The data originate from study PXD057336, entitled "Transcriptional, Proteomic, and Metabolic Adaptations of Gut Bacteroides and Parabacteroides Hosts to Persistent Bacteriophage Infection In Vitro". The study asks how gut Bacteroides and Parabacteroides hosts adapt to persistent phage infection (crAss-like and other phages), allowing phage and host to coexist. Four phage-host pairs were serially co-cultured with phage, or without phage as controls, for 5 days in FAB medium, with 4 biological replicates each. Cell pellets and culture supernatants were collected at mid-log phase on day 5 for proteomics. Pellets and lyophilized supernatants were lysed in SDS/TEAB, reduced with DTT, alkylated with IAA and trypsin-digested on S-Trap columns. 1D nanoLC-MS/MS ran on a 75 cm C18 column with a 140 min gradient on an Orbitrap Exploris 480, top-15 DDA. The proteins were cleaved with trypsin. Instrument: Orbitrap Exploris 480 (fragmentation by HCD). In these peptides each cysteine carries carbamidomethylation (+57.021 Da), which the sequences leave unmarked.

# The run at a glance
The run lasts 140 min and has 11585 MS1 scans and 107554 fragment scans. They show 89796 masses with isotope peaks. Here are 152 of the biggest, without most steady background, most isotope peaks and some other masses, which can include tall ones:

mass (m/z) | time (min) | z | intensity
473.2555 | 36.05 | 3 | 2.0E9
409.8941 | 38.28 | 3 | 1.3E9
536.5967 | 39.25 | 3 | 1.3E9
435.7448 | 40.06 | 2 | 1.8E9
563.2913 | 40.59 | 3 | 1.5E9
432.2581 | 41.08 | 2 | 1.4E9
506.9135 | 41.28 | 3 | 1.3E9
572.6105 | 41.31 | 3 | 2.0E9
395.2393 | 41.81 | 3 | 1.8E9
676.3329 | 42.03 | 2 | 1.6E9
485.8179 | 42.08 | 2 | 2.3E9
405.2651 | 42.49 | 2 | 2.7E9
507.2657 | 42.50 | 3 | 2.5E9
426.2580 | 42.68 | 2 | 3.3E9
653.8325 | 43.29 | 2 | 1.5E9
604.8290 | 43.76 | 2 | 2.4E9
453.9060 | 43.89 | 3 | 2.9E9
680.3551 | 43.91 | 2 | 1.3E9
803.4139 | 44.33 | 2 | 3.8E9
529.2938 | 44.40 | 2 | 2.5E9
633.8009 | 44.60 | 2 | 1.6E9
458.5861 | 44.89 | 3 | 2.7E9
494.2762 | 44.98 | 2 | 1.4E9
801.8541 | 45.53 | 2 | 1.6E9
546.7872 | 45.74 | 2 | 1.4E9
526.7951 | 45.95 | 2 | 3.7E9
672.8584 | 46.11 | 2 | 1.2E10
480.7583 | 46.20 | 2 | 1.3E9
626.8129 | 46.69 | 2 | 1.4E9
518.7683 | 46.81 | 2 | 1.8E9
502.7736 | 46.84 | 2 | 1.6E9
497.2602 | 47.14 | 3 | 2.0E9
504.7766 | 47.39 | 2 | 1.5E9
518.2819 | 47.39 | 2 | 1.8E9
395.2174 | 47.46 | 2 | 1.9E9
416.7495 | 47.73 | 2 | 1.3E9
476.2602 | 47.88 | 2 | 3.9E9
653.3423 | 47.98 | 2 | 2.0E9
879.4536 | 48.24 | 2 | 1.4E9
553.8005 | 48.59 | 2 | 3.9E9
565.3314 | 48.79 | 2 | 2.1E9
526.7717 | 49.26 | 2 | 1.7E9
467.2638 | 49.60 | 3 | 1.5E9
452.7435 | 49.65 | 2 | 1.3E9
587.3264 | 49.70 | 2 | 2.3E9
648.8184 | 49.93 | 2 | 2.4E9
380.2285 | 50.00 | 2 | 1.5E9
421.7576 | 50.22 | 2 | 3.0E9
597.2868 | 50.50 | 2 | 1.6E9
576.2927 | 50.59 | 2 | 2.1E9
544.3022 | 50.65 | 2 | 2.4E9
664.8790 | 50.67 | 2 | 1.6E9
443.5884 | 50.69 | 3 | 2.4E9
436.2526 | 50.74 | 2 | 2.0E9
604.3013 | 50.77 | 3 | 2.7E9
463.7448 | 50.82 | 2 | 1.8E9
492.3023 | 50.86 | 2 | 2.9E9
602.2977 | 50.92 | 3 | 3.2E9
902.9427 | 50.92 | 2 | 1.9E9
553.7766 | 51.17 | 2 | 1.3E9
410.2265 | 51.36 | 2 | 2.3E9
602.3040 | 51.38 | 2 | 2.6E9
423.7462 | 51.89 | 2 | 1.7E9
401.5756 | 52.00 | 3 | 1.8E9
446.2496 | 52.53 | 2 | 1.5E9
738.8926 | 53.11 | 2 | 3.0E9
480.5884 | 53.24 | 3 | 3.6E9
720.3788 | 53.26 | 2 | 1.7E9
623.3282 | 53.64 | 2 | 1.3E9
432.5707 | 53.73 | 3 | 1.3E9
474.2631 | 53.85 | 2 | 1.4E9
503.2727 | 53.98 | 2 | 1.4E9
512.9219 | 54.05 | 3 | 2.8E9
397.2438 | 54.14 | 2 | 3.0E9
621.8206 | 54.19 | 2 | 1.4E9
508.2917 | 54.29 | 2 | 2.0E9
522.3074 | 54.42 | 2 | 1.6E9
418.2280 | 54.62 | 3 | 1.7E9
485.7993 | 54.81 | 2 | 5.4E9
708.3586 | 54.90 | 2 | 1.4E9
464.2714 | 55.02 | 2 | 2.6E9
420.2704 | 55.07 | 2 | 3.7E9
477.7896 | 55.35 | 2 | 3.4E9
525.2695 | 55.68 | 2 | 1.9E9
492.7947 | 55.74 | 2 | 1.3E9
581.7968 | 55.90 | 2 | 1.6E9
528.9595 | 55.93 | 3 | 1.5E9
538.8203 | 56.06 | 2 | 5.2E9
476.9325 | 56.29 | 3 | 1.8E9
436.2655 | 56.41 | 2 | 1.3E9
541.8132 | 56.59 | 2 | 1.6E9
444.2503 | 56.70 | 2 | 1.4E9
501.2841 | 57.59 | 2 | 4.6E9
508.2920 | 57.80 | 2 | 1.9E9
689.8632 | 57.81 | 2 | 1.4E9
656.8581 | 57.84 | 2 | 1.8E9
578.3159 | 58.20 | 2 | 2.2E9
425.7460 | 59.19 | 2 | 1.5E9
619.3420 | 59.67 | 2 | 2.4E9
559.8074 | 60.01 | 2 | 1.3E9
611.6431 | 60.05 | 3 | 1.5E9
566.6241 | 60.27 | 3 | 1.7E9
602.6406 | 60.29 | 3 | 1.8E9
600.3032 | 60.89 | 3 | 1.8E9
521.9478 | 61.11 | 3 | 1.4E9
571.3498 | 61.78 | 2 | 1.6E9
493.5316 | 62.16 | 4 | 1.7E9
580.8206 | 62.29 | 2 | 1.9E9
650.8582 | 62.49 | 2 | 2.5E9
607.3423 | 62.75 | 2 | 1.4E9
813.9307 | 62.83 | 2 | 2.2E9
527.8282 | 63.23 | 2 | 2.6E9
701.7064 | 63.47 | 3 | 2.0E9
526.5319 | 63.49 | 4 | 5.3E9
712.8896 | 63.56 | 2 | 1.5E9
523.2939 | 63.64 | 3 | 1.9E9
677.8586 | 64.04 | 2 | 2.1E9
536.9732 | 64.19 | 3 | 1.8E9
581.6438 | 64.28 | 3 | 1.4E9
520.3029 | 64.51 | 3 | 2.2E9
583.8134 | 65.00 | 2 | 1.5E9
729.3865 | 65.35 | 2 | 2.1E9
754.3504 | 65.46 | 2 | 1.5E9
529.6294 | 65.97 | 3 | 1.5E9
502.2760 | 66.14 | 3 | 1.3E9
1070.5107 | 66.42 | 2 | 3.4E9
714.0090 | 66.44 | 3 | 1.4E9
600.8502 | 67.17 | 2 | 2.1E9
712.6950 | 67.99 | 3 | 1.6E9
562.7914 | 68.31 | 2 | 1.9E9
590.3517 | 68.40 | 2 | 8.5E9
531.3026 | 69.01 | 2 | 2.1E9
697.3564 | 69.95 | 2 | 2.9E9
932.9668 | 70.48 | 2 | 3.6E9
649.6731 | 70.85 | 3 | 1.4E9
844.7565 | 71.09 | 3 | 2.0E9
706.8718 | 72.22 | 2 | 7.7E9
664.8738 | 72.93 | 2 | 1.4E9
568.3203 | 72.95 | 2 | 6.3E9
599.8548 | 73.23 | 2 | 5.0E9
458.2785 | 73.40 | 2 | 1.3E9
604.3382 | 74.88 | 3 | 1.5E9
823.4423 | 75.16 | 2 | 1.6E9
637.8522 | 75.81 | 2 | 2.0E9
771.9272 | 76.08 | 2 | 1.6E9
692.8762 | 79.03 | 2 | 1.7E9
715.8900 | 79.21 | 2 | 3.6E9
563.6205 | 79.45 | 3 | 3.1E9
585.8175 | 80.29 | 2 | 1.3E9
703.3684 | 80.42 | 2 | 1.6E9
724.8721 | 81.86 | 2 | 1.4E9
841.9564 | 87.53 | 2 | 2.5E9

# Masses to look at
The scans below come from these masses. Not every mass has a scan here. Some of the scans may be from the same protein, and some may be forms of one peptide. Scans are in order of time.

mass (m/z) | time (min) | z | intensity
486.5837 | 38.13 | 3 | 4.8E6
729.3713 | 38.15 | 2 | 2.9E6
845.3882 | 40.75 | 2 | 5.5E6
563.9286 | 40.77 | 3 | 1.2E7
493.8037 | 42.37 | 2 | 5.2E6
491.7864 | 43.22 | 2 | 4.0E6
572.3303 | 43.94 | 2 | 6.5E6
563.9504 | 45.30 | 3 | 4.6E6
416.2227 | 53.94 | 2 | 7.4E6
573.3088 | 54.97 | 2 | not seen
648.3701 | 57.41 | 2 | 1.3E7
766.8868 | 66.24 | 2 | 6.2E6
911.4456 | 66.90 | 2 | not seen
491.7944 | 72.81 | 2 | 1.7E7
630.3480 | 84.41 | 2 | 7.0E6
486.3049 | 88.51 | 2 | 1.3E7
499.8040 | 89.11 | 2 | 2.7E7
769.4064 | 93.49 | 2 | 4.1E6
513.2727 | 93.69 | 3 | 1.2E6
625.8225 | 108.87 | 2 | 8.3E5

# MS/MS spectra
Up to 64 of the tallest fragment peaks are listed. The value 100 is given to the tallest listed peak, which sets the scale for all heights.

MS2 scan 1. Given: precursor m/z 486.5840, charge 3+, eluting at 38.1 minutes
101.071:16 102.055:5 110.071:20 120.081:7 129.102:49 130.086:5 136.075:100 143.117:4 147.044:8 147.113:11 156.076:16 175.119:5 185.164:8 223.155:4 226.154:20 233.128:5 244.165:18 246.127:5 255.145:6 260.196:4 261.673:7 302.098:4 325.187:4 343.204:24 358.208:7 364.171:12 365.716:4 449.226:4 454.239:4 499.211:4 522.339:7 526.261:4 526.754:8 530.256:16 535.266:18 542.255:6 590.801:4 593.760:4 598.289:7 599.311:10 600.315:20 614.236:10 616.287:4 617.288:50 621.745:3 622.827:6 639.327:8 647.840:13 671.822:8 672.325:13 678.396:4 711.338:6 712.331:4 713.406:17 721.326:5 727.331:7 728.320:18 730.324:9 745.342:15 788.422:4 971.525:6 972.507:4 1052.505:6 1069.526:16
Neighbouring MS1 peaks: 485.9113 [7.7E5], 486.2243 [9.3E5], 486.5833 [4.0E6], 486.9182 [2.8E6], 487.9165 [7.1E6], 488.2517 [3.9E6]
Peaks accounted for: y1 = 147.11, y2 = 244.17, y3 = 358.21, y5 = 530.26, y6 = 617.29, y7 = 745.34, y11 = 1069.53, y11^2 = 535.27, y12^2 = 599.31, y13^2 = 647.84, b6 = 600.32, y1-H2O = 129.10, y1-NH3 = 130.09, y2-H2O = 226.15, y7-H2O = 727.33, y7-NH3 = 728.32, y7-H2O^2 = 364.17, y9-H2O^2 = 449.23, y11-NH3 = 1052.51, y11-NH3^2 = 526.75, y12-NH3^2 = 590.80, y13-NH3^2 = 639.33, b5-NH3 = 526.26, b11-NH3^2 = 542.26, a2 = 233.13, internal-PGGI = 325.19, immonium Q = 101.07, immonium Y = 136.08
What it could be:
1. YPKPGGIQSGDNPK	confident
Protein: TonB-dependent Receptor Plug Domain protein (BILFYP9_04112, A0A6N2X2N5, Bacteroides intestinalis)

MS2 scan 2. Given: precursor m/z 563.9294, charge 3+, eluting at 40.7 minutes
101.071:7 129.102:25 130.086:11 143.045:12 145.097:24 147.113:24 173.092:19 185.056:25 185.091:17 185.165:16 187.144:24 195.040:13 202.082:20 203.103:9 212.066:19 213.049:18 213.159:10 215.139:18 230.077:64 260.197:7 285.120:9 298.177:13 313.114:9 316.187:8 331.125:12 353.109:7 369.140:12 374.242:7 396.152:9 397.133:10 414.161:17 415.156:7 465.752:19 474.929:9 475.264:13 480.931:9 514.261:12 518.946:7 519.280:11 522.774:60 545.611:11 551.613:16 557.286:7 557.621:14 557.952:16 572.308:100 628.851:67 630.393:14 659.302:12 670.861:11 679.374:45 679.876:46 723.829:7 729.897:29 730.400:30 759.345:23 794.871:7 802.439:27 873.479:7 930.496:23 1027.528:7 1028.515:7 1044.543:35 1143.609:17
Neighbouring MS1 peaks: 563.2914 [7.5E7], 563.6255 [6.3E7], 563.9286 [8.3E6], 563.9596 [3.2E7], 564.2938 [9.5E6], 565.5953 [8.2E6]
Peaks accounted for: y11^2 = 659.30, y12^2 = 723.83, y13^2 = 759.35, y14^2 = 794.87, b2 = 173.09, a2 = 145.10, immonium Q = 101.07
What it could be:
1. TAAETGDKQTDYSFR	fairly confident
Protein: Translocation/assembly module TamB (DW712_16535, A0A414L671, Bacteroides intestinalis)

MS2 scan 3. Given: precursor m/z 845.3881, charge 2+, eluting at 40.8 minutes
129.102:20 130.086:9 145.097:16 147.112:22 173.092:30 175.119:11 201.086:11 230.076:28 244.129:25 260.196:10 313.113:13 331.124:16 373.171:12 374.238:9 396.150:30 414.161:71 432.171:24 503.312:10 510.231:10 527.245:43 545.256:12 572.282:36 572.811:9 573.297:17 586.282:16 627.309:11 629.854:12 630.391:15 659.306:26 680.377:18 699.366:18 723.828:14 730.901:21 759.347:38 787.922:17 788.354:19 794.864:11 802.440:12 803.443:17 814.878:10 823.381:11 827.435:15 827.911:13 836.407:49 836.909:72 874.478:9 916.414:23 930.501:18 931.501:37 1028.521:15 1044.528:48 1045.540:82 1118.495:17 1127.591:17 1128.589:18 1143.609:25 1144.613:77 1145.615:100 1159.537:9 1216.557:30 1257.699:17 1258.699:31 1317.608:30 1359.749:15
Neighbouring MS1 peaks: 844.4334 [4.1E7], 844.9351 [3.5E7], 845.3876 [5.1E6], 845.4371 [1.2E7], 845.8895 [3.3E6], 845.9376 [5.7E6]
Same neutral mass as scan 2, in a different charge state and at about the same time. The peaks in common include that scan's b2, y11^2, y12^2, y13^2 and y14^2.
Peaks accounted for: y1 = 175.12, y4 = 572.28, y6 = 788.35, y7 = 916.41, y9 = 1159.54, y10 = 1216.56, y11 = 1317.61, y11^2 = 659.31, y12^2 = 723.83, y13^2 = 759.35, y14^2 = 794.86, b2 = 173.09, b3 = 244.13, b4 = 373.17, b11 = 1118.50, a2 = 145.10
What it could be:
1. TAAETGDKQTDYSFR	confident
Protein: Translocation/assembly module TamB (DW712_16535, A0A414L671, Bacteroides intestinalis)

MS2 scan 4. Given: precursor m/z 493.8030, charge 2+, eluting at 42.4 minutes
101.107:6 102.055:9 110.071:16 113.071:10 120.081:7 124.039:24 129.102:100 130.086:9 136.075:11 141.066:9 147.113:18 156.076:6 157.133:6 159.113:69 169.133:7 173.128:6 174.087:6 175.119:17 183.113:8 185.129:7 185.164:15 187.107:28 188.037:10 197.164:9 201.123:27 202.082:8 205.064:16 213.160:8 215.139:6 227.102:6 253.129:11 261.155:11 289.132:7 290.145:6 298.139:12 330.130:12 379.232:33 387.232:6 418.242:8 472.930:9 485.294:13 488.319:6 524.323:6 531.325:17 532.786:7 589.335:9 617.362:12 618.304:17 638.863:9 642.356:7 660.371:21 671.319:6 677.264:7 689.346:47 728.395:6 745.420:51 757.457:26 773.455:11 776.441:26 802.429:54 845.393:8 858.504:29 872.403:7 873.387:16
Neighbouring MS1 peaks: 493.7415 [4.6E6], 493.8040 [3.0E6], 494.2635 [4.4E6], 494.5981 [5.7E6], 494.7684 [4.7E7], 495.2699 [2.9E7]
Peaks accounted for: y1 = 175.12, y4 = 488.32, y5 = 617.36, y6 = 745.42, y7 = 858.50, y6-NH3 = 728.40, a1 = 101.11, precursor-NH3^2 = 485.29, immonium E = 102.06
What it could be:
1. KIQELISR	fairly confident
Protein: Sigma-70 region 2 (HMPREF2531_02099, A0A139LIM7, Bacteroides intestinalis)

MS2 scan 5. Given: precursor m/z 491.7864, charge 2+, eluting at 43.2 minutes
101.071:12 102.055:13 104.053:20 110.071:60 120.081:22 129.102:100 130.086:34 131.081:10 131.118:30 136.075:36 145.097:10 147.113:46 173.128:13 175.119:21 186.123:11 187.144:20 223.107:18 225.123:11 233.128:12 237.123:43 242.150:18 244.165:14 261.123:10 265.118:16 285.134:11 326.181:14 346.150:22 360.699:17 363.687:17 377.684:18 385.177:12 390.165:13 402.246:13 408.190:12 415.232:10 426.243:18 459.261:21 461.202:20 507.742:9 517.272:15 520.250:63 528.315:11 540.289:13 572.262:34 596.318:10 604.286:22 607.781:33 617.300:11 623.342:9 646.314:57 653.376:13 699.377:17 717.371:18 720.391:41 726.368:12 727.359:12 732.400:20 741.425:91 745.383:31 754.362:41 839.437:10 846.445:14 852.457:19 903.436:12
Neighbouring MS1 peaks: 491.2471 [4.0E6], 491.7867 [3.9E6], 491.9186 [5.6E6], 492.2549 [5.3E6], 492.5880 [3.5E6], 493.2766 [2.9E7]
Peaks accounted for: y1 = 147.11, y2 = 244.17, y4 = 415.23, y5 = 528.32, y8 = 741.43, b2 = 242.15, y1-H2O = 129.10, y1-NH3 = 130.09, y9-NH3 = 852.46, b2-NH3 = 225.12, immonium Q = 101.07
What it could be:
1. LQGGVINGPK	confident
Protein: Translocation/assembly module TamB (DW712_16535, A0A414L671, Bacteroides intestinalis)

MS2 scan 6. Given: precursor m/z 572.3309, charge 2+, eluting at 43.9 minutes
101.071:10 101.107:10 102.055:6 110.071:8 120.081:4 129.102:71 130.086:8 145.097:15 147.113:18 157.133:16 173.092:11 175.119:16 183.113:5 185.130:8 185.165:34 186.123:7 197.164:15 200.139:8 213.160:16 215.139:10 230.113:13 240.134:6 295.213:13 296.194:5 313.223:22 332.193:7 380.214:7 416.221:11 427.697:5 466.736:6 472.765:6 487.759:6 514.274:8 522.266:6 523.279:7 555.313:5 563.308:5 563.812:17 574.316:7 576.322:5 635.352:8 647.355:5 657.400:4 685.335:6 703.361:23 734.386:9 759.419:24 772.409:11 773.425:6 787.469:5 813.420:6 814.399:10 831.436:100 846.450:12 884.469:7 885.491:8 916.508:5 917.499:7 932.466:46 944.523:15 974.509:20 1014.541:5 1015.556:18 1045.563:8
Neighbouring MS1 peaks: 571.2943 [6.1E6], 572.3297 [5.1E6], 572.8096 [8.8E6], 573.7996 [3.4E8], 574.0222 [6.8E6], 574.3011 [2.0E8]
Peaks accounted for: y1 = 147.11, y5 = 576.32, y6 = 647.36, y7 = 734.39, y8 = 831.44, y8^2 = 416.22, y9 = 944.52, y9^2 = 472.77, y10 = 1015.56, b2 = 200.14, b3 = 313.22, b9 = 884.47, y1-H2O = 129.10, y1-NH3 = 130.09, y8-H2O = 813.42, b2-NH3 = 183.11, b3-H2O = 295.21, b3-NH3 = 296.19, a1 = 101.11, precursor-NH3^2 = 563.81, immonium Q = 101.07
What it could be:
1. KALPSAGMQLK	confident
Protein: Translocation/assembly module TamB (DW712_16535, A0A414L671, Bacteroides intestinalis)
Further peaks fit a co-eluting peptide: VLTQEEINAK, 2+, precursor 572.81. Ions: b2 = 213.16, y3 = 332.19, y5 = 574.32, y6 = 703.36, y8 = 932.47

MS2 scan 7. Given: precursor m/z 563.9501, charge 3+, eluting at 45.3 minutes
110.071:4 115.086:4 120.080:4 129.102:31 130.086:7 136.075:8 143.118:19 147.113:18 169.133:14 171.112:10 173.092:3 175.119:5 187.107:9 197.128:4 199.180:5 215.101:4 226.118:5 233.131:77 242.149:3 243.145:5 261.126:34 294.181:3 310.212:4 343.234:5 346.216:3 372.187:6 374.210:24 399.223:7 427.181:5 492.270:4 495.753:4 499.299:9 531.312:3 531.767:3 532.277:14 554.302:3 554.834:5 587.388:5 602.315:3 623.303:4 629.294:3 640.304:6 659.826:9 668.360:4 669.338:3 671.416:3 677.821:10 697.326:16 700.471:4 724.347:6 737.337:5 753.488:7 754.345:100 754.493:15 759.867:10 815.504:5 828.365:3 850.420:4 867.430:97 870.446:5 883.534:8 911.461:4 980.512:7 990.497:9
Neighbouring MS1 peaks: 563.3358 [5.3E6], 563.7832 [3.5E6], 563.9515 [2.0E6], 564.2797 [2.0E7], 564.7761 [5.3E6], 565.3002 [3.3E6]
Peaks accounted for: none
What it could be: no peptide assigned
Several fragments fit a peptide of similar m/z: M(+15.99)IIGGGSAYSR, 2+, precursor 564.28. Ions: y1 = 175.12, b2 = 261.13, b3 = 374.21, y6 = 640.30, y7 = 697.33, y8 = 754.35, y9 = 867.43, y10 = 980.51

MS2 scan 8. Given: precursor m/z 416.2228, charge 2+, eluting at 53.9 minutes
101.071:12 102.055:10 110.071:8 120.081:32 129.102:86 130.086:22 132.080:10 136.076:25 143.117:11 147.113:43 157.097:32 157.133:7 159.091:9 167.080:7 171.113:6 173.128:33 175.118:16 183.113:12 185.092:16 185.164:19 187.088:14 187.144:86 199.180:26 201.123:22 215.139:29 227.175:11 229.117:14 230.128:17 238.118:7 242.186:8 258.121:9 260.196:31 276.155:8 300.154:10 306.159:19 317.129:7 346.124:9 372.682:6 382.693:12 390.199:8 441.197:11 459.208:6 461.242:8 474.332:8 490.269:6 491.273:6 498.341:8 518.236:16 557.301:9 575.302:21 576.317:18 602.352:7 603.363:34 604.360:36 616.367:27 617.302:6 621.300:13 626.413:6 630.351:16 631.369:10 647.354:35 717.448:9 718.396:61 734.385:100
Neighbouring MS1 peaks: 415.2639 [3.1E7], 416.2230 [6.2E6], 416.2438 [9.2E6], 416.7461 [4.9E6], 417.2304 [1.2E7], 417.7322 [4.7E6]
Compared with scan 6, this peptide measures about 312.22 Da lighter. The peaks in common include scan 6's y1, y5, y6 and y7.
Peaks accounted for: y1 = 147.11, y2 = 260.20, y5 = 576.32, y6 = 647.35, y7 = 734.39, b2 = 185.09, y1-H2O = 129.10, y1-NH3 = 130.09, y2-H2O = 242.19, b2-H2O = 167.08, b3-H2O = 238.12, a2 = 157.10, internal-GMQ = 317.13, immonium Q = 101.07
What it could be:
1. PSAGMQLK	confident
Protein: Translocation/assembly module TamB (DW712_16535, A0A414L671, Bacteroides intestinalis)

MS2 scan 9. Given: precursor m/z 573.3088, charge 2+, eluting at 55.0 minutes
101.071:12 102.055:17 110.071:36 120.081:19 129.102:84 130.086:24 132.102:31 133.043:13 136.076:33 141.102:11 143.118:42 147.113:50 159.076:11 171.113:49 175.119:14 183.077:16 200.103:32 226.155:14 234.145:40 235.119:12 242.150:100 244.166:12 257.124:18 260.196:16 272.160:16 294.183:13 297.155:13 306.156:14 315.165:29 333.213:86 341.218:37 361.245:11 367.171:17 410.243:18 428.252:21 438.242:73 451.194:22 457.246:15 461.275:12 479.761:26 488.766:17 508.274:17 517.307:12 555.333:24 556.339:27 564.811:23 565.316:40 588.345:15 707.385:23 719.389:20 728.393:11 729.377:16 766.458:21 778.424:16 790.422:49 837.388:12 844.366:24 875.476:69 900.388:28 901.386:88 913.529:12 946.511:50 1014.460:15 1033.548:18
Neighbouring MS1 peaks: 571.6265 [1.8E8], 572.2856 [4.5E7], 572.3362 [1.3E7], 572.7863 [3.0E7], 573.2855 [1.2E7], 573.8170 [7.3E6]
Peaks accounted for: y1 = 175.12, y5 = 517.31, y6 = 588.35, y7 = 719.39, y8 = 790.42, y10 = 946.51, b2 = 200.10, b3 = 257.12, b2-NH3 = 183.08, immonium Q = 101.07
What it could be:
1. AQGVAMAAALSR	fairly confident
Protein: Crossover junction endodeoxyribonuclease RuvC (ruvC, A0A139L0F9, Bacteroides intestinalis)

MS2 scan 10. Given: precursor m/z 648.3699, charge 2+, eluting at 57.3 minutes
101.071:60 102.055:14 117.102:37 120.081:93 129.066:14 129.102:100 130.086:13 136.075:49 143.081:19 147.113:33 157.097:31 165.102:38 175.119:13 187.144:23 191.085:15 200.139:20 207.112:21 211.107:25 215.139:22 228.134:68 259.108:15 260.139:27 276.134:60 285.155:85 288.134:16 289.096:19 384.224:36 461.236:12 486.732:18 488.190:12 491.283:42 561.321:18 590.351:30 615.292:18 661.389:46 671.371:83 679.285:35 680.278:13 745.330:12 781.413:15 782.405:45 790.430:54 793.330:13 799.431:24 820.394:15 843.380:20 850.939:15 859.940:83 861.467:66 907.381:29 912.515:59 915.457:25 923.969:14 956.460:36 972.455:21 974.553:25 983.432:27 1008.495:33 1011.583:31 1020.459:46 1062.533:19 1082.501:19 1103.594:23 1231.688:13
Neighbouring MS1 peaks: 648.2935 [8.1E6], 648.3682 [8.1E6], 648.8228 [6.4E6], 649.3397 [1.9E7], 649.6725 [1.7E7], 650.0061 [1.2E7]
Peaks accounted for: y1 = 147.11, y4 = 461.24, y6 = 671.37, y7 = 799.43, y8 = 912.52, y9 = 1011.58, b2 = 157.10, b3 = 285.16, b4 = 384.22, y1-NH3 = 130.09, y7-H2O = 781.41, y7-NH3 = 782.41, y10-H2O^2 = 561.32, a2 = 129.10, immonium Q = 101.07
What it could be:
1. GVQVIQPIQADK	confident
Protein: Translocation/assembly module TamB (DW712_16535, A0A414L671, Bacteroides intestinalis)
Further peaks fit a co-eluting peptide: VQCQAQKELAEAVGSTVK, 3+, precursor 649.34. Ions: b2 = 228.13, y5 = 491.28, y6 = 590.35, y7 = 661.39, y8 = 790.43, y9 = 861.47, b8 = 972.46, y10 = 974.55, y11 = 1103.59, y12 = 1231.69

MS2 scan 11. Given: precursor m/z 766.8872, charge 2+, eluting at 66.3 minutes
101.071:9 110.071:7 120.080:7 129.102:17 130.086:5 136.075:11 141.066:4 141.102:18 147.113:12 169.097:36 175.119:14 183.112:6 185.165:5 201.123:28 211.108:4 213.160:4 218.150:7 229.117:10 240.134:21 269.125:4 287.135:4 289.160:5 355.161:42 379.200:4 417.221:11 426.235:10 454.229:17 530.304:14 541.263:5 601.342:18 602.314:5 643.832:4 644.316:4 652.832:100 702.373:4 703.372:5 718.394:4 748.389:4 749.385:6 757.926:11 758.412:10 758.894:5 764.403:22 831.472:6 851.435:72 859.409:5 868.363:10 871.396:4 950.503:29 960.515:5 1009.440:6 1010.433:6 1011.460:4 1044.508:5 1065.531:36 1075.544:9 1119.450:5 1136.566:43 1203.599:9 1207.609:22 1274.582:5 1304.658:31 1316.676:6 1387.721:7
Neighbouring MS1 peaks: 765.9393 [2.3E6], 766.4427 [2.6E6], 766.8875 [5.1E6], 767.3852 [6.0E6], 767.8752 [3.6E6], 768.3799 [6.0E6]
Peaks accounted for: y1 = 175.12, y2 = 289.16, y3 = 417.22, y4 = 530.30, y5 = 601.34, y6 = 764.40, y7 = 851.44, y8 = 950.50, y9 = 1065.53, y10 = 1136.57, y11 = 1207.61, y12 = 1304.66, y12^2 = 652.83, y13^2 = 702.37, b2 = 229.12, y12-H2O^2 = 643.83, y12-NH3^2 = 644.32, b2-H2O = 211.11, b4-H2O = 379.20, a2 = 201.12, internal-PA-CO = 141.10, internal-PA = 169.10, internal-PAA = 240.13, internal-PAAD = 355.16, internal-PAADV = 454.23, internal-PAADVS = 541.26, immonium Q = 101.07, immonium Y = 136.08
What it could be:
1. EVPAADVSYALQNR	confident
Protein: TonB-dependent Receptor Plug Domain protein (BILFYP9_04112, A0A6N2X2N5, Bacteroides intestinalis)
Further peaks fit a co-eluting peptide: YRADVLIEDQLAK, 2+, precursor 767.41. Ions: y1 = 147.11, y2 = 218.15, b7 = 831.47, b8 = 960.52, b9 = 1075.54, b10 = 1203.60, b11 = 1316.68, b12 = 1387.72

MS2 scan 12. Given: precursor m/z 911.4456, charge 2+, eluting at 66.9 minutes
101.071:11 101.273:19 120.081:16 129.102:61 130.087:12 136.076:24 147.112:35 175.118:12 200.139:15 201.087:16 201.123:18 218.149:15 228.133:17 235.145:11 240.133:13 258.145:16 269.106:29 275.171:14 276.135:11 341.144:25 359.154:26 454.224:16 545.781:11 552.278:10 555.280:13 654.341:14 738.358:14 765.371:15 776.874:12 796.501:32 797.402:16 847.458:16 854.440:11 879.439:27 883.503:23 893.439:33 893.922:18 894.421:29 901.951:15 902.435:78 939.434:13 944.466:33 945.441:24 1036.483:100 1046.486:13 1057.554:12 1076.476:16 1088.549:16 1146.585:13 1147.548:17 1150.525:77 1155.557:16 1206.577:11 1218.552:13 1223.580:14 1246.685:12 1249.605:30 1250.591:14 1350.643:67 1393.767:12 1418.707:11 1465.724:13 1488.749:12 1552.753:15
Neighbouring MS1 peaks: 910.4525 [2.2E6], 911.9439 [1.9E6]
Peaks accounted for: y1 = 147.11, y2 = 275.17, y4 = 552.28, y5 = 738.36, y7 = 939.43, y8 = 1036.48, y9 = 1150.53, y10 = 1249.61, y11 = 1350.64, b2 = 201.09, b4 = 359.15, y1-H2O = 129.10, y1-NH3 = 130.09, y2-NH3 = 258.15, b4-H2O = 341.14, b5-H2O = 454.22, b6-H2O = 555.28, b7-H2O = 654.34, precursor-H2O^2 = 902.44, internal-TV = 201.12, immonium Q = 101.07, immonium Y = 136.08
What it could be:
1. AEGTITVNPSNWNYQK	confident
Protein: TonB-dependent Receptor Plug Domain protein (BILFYP9_04112, A0A6N2X2N5, Bacteroides intestinalis)

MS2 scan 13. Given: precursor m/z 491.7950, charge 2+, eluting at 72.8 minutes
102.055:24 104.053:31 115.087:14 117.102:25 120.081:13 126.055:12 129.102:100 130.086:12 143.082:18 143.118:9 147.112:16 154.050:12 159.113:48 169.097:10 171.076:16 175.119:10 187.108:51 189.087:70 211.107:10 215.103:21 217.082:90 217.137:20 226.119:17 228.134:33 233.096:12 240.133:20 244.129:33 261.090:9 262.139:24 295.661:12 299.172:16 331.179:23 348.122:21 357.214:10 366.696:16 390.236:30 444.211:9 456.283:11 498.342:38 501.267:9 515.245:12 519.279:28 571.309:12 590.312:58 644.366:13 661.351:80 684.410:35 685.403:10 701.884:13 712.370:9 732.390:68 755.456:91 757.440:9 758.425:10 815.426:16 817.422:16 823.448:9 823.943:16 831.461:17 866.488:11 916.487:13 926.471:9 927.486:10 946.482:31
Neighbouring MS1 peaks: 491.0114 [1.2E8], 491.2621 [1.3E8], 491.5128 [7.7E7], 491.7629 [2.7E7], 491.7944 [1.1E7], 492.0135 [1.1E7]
Peaks accounted for: y1 = 175.12, y4 = 498.34, y5 = 684.41, y6 = 755.46, b2 = 228.13, b3 = 299.17, y7-NH3 = 866.49, b2-NH3 = 211.11
What it could be:
1. VQAWPLIR	fairly confident
Protein: Translocation/assembly module TamB (DW712_16535, A0A414L671, Bacteroides intestinalis)
Further peaks fit a co-eluting peptide: VSEMIDKLVDVAAAEKDK, 4+, precursor 491.01. Ions: y1 = 147.11, b2 = 187.11, y2 = 262.14, y3 = 390.24, y4 = 519.28, y5 = 590.31, y6 = 661.35, y7 = 732.39, y8 = 831.46, b8 = 916.49, y9 = 946.48

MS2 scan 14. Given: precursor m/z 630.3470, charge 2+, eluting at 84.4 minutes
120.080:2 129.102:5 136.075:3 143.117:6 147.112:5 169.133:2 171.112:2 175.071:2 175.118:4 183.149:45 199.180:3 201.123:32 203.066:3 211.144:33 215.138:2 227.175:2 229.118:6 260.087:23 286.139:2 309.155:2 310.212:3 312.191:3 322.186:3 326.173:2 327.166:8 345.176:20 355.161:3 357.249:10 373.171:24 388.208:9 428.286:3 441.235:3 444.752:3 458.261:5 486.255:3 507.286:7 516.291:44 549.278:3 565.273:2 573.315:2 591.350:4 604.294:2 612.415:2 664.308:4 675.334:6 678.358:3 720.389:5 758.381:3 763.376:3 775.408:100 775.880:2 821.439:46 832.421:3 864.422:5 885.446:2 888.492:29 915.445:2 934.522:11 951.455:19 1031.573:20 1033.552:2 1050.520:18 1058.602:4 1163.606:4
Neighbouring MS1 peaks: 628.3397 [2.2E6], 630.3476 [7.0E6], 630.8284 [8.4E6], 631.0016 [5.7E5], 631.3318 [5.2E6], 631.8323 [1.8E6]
Peaks accounted for: y1 = 147.11, y3 = 357.25, y4 = 428.29, y5 = 591.35, y6 = 720.39, y7 = 821.44, y8 = 934.52, y9 = 1031.57, y9^2 = 516.29, b2 = 229.12, b3 = 326.17, y1-H2O = 129.10, y9-H2O^2 = 507.29, a2 = 201.12, internal-PIT = 312.19, internal-PITE = 441.24, internal-PITEY = 604.29, internal-PITEYA = 675.33, immonium Y = 136.08
What it could be:
1. DIPITEYAPLK	confident
Protein: Crossover junction endodeoxyribonuclease RuvC (ruvC, A0A139L0F9, Bacteroides intestinalis)
Further peaks fit a co-eluting peptide: SDGIIPLNEFR, 2+, precursor 630.83. Ions: y1 = 175.12, b2 = 203.07, b3 = 260.09, y2 = 322.19, b4 = 373.17, b5 = 486.26, y4 = 565.27, y5 = 678.36, y6 = 775.41, y7 = 888.49, y9 = 1058.60

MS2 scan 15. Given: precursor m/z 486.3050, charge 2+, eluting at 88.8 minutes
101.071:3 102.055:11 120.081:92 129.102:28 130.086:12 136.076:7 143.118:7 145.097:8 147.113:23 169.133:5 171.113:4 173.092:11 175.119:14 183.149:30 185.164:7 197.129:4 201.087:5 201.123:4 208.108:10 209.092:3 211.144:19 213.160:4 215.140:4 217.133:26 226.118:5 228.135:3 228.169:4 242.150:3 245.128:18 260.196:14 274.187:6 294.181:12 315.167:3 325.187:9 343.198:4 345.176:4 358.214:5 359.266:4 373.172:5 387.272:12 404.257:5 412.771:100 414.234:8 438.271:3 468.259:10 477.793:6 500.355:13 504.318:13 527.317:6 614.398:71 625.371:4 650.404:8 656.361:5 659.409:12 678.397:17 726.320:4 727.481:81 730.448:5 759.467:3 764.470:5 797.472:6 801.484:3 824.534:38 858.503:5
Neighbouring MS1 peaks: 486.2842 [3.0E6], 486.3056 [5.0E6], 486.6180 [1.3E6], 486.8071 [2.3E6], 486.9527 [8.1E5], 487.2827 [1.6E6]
Peaks accounted for: y1 = 175.12, y2 = 274.19, y3 = 387.27, y4 = 500.36, y5 = 614.40, y6 = 727.48, y7 = 824.53, y7^2 = 412.77, b2 = 245.13, b3 = 358.21, y7-NH3^2 = 404.26, a2 = 217.13, precursor-NH3^2 = 477.79, internal-PL-CO = 183.15, internal-LV-CO = 185.16, internal-PL = 211.14, internal-LV = 213.16, internal-LN = 228.14, internal-PLN = 325.19, internal-PLNL = 438.27, immonium F = 120.08
What it could be:
1. FPLNLLVR	confident
Protein: Translocation/assembly module TamB (DW712_16535, A0A414L671, Bacteroides intestinalis)
Further peaks fit a co-eluting peptide: TAVAAIEAAGGSVVKL, 3+, precursor 486.28. Ions: b2 = 173.09, y2 = 260.20, b4 = 343.20, y3 = 359.27, b5 = 414.23, b6 = 527.32, b7 = 656.36, y7 = 659.41, y8 = 730.45, y9 = 801.48

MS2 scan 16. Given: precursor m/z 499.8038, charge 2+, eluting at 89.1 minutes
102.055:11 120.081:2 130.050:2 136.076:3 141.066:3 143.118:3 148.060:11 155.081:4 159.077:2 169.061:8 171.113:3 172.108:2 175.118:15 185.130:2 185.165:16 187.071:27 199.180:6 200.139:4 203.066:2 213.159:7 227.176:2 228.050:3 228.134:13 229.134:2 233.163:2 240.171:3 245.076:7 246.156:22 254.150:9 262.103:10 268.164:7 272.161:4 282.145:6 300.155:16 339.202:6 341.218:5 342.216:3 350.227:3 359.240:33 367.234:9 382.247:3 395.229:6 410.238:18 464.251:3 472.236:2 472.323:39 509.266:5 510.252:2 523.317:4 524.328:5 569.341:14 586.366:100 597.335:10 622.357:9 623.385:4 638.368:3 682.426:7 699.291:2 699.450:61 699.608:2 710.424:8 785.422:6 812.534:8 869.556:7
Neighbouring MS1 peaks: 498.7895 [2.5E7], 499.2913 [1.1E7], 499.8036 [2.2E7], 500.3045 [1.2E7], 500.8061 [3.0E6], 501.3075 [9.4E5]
Peaks accounted for: y1 = 175.12, y2 = 246.16, y3 = 359.24, y4 = 472.32, y5 = 586.37, y6 = 699.45, y6^2 = 350.23, y7 = 812.53, y8 = 869.56, b2 = 187.07, b3 = 300.16, y3-NH3 = 342.22, y5-NH3 = 569.34, y6-NH3 = 682.43, b2-H2O = 169.06, b3-H2O = 282.15, b4-H2O = 395.23, b5-H2O = 509.27, b5-NH3 = 510.25, b6-H2O = 622.36, a1 = 102.06, a2 = 159.08, a3 = 272.16, internal-GL-CO = 143.12, internal-GL = 171.11, internal-LA = 185.13, internal-LL-CO = 199.18, internal-LN-CO = 200.14, internal-LL = 227.18, internal-LN = 228.13, internal-LLN = 341.22
What it could be:
1. EGLLNLLAR	confident
Protein: Translocation/assembly module TamB (DW712_16535, A0A414L671, Bacteroides intestinalis)

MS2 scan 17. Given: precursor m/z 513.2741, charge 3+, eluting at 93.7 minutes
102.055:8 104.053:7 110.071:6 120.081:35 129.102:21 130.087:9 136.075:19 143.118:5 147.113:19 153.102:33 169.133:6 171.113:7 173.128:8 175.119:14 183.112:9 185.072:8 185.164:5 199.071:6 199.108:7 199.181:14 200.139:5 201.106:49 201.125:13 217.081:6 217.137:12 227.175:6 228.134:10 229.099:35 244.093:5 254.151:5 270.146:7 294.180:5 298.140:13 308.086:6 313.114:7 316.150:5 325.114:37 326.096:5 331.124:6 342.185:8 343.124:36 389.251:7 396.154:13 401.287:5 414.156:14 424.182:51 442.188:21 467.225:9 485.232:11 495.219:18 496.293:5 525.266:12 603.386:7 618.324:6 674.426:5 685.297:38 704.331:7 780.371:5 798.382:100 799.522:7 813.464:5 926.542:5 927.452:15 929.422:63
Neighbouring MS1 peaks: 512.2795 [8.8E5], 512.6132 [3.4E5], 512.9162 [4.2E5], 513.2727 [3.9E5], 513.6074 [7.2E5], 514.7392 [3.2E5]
Peaks accounted for: y1 = 175.12, y3 = 389.25, y5 = 603.39, y6 = 674.43, a2 = 217.14, immonium M = 104.05, immonium F = 120.08
What it could be:
1. LMDQGTAFATLLTR	fairly confident
Protein: Translocation/assembly module TamB (DW712_16535, A0A414L671, Bacteroides intestinalis)

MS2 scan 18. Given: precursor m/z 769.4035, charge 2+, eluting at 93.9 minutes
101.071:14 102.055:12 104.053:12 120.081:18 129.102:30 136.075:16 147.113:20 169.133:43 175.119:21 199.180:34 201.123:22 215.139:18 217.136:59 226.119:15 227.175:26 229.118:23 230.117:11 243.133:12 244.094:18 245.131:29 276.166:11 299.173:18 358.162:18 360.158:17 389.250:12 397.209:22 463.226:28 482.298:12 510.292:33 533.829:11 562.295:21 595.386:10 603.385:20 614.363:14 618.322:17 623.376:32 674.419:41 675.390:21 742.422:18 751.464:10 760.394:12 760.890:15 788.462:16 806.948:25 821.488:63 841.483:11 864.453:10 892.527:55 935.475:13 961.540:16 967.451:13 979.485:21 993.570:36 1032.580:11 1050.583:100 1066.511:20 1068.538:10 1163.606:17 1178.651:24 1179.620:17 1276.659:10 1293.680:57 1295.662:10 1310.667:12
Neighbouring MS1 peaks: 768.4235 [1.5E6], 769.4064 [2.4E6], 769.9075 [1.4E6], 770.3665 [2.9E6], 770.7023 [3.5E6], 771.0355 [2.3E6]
Same neutral mass as scan 17, at another charge and at about the same time. Shared peaks include that scan's y1, y3, y5 and y6.
Peaks accounted for: y1 = 175.12, y2 = 276.17, y3 = 389.25, y5 = 603.39, y6 = 674.42, y7 = 821.49, y8 = 892.53, y9 = 993.57, y10 = 1050.58, y11 = 1178.65, y12 = 1293.68, b2 = 245.13, b3 = 360.16, y10-H2O = 1032.58, y12-NH3 = 1276.66, a2 = 217.14, precursor-H2O^2 = 760.39, precursor-NH3^2 = 760.89, internal-LL-CO = 199.18, internal-TL = 215.14, internal-LL = 227.18, internal-DQ = 244.09, immonium Q = 101.07, immonium M = 104.05, immonium F = 120.08
What it could be:
1. LMDQGTAFATLLTR	confident
Protein: Translocation/assembly module TamB (DW712_16535, A0A414L671, Bacteroides intestinalis)

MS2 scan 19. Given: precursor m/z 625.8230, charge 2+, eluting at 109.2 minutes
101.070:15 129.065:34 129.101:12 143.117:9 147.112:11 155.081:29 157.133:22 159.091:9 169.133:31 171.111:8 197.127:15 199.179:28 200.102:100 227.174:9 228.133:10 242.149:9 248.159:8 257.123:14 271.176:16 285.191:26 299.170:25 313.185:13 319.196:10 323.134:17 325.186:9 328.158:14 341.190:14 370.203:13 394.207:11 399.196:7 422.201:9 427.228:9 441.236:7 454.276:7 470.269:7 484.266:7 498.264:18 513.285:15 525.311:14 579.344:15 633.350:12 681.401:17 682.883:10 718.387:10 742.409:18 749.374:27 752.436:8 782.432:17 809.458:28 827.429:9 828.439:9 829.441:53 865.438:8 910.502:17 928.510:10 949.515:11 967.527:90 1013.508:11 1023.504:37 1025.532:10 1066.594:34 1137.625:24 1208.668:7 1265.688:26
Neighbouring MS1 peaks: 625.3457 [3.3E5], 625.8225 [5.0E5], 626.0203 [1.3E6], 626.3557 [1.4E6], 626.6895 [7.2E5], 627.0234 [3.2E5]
Peaks accounted for: y1 = 147.11, y2 = 248.16, y3 = 319.20, y5 = 579.34, y6 = 742.41, y7 = 829.44, y8 = 928.51, y9^2 = 513.29, b3 = 323.13, b4 = 422.20, y1-H2O = 129.10, y8-H2O = 910.50, a4 = 394.21, immonium Q = 101.07
What it could be:
1. (-17.03)-QNPVSYFLATK	confident
Protein: Translocation/assembly module TamB (DW712_16535, A0A414L671, Bacteroides intestinalis)
Further peaks fit a co-eluting peptide: GAAIGAAVGAAVGTGAGVAIGHK, 3+, precursor 626.02. Ions: b2 = 129.07, b3 = 200.10, b4 = 313.19, y3 = 341.19, y4 = 454.28, y5 = 525.31, y7 = 681.40, y8 = 752.44, y9 = 809.46, y11 = 967.53, y12 = 1066.59, y13 = 1137.63, y14 = 1208.67, y15 = 1265.69

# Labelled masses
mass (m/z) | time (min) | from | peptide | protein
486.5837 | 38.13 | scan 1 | YPKPGGIQSGDNPK | TonB-dependent Receptor Plug Domain protein (A0A6N2X2N5)
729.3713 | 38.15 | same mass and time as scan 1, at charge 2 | YPKPGGIQSGDNPK | TonB-dependent Receptor Plug Domain protein (A0A6N2X2N5)
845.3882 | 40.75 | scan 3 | TAAETGDKQTDYSFR | Translocation/assembly module TamB (A0A414L671)
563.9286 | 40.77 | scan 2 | TAAETGDKQTDYSFR | Translocation/assembly module TamB (A0A414L671)
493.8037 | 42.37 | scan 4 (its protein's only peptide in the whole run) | KIQELISR | Sigma-70 region 2 (A0A139LIM7) (rests on one peptide)
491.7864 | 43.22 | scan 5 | LQGGVINGPK | Translocation/assembly module TamB (A0A414L671)
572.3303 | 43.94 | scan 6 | KALPSAGMQLK | Translocation/assembly module TamB (A0A414L671)
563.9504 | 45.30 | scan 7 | unassigned | -
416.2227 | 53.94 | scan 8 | PSAGMQLK | Translocation/assembly module TamB (A0A414L671)
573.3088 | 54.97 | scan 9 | AQGVAMAAALSR | ruvC
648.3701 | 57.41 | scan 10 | GVQVIQPIQADK | Translocation/assembly module TamB (A0A414L671)
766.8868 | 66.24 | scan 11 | EVPAADVSYALQNR | TonB-dependent Receptor Plug Domain protein (A0A6N2X2N5)
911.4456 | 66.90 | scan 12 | AEGTITVNPSNWNYQK | TonB-dependent Receptor Plug Domain protein (A0A6N2X2N5)
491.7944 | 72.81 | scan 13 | VQAWPLIR | Translocation/assembly module TamB (A0A414L671)
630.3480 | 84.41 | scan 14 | DIPITEYAPLK | ruvC
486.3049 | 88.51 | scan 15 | FPLNLLVR | Translocation/assembly module TamB (A0A414L671)
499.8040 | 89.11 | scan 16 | EGLLNLLAR | Translocation/assembly module TamB (A0A414L671)
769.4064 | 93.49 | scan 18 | LMDQGTAFATLLTR | Translocation/assembly module TamB (A0A414L671)
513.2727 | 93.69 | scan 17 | LMDQGTAFATLLTR | Translocation/assembly module TamB (A0A414L671)
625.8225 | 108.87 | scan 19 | (-17.03)-QNPVSYFLATK | Translocation/assembly module TamB (A0A414L671)

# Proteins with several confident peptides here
- Scans 1, 11 and 12: 3 peptides of TonB-dependent Receptor Plug Domain protein (BILFYP9_04112, A0A6N2X2N5, Bacteroides intestinalis). These scans cover residues 154-167, 556-571 and 923-936 of its 1038 residues.
- Scans 2, 3, 5, 6, 8, 10, 13, 15, 16, 17, 18 and 19: 10 peptides of Translocation/assembly module TamB (DW712_16535, A0A414L671, Bacteroides intestinalis). These scans cover residues 61-80, 109-116, 510-518, 687-700, 714-724, 728-738, 789-798 and 1432-1446 of its 1544 residues.
- Scans 9 and 14: 2 peptides of Crossover junction endodeoxyribonuclease RuvC (ruvC, A0A139L0F9, Bacteroides intestinalis). These scans cover residues 91-113 of its 189 residues.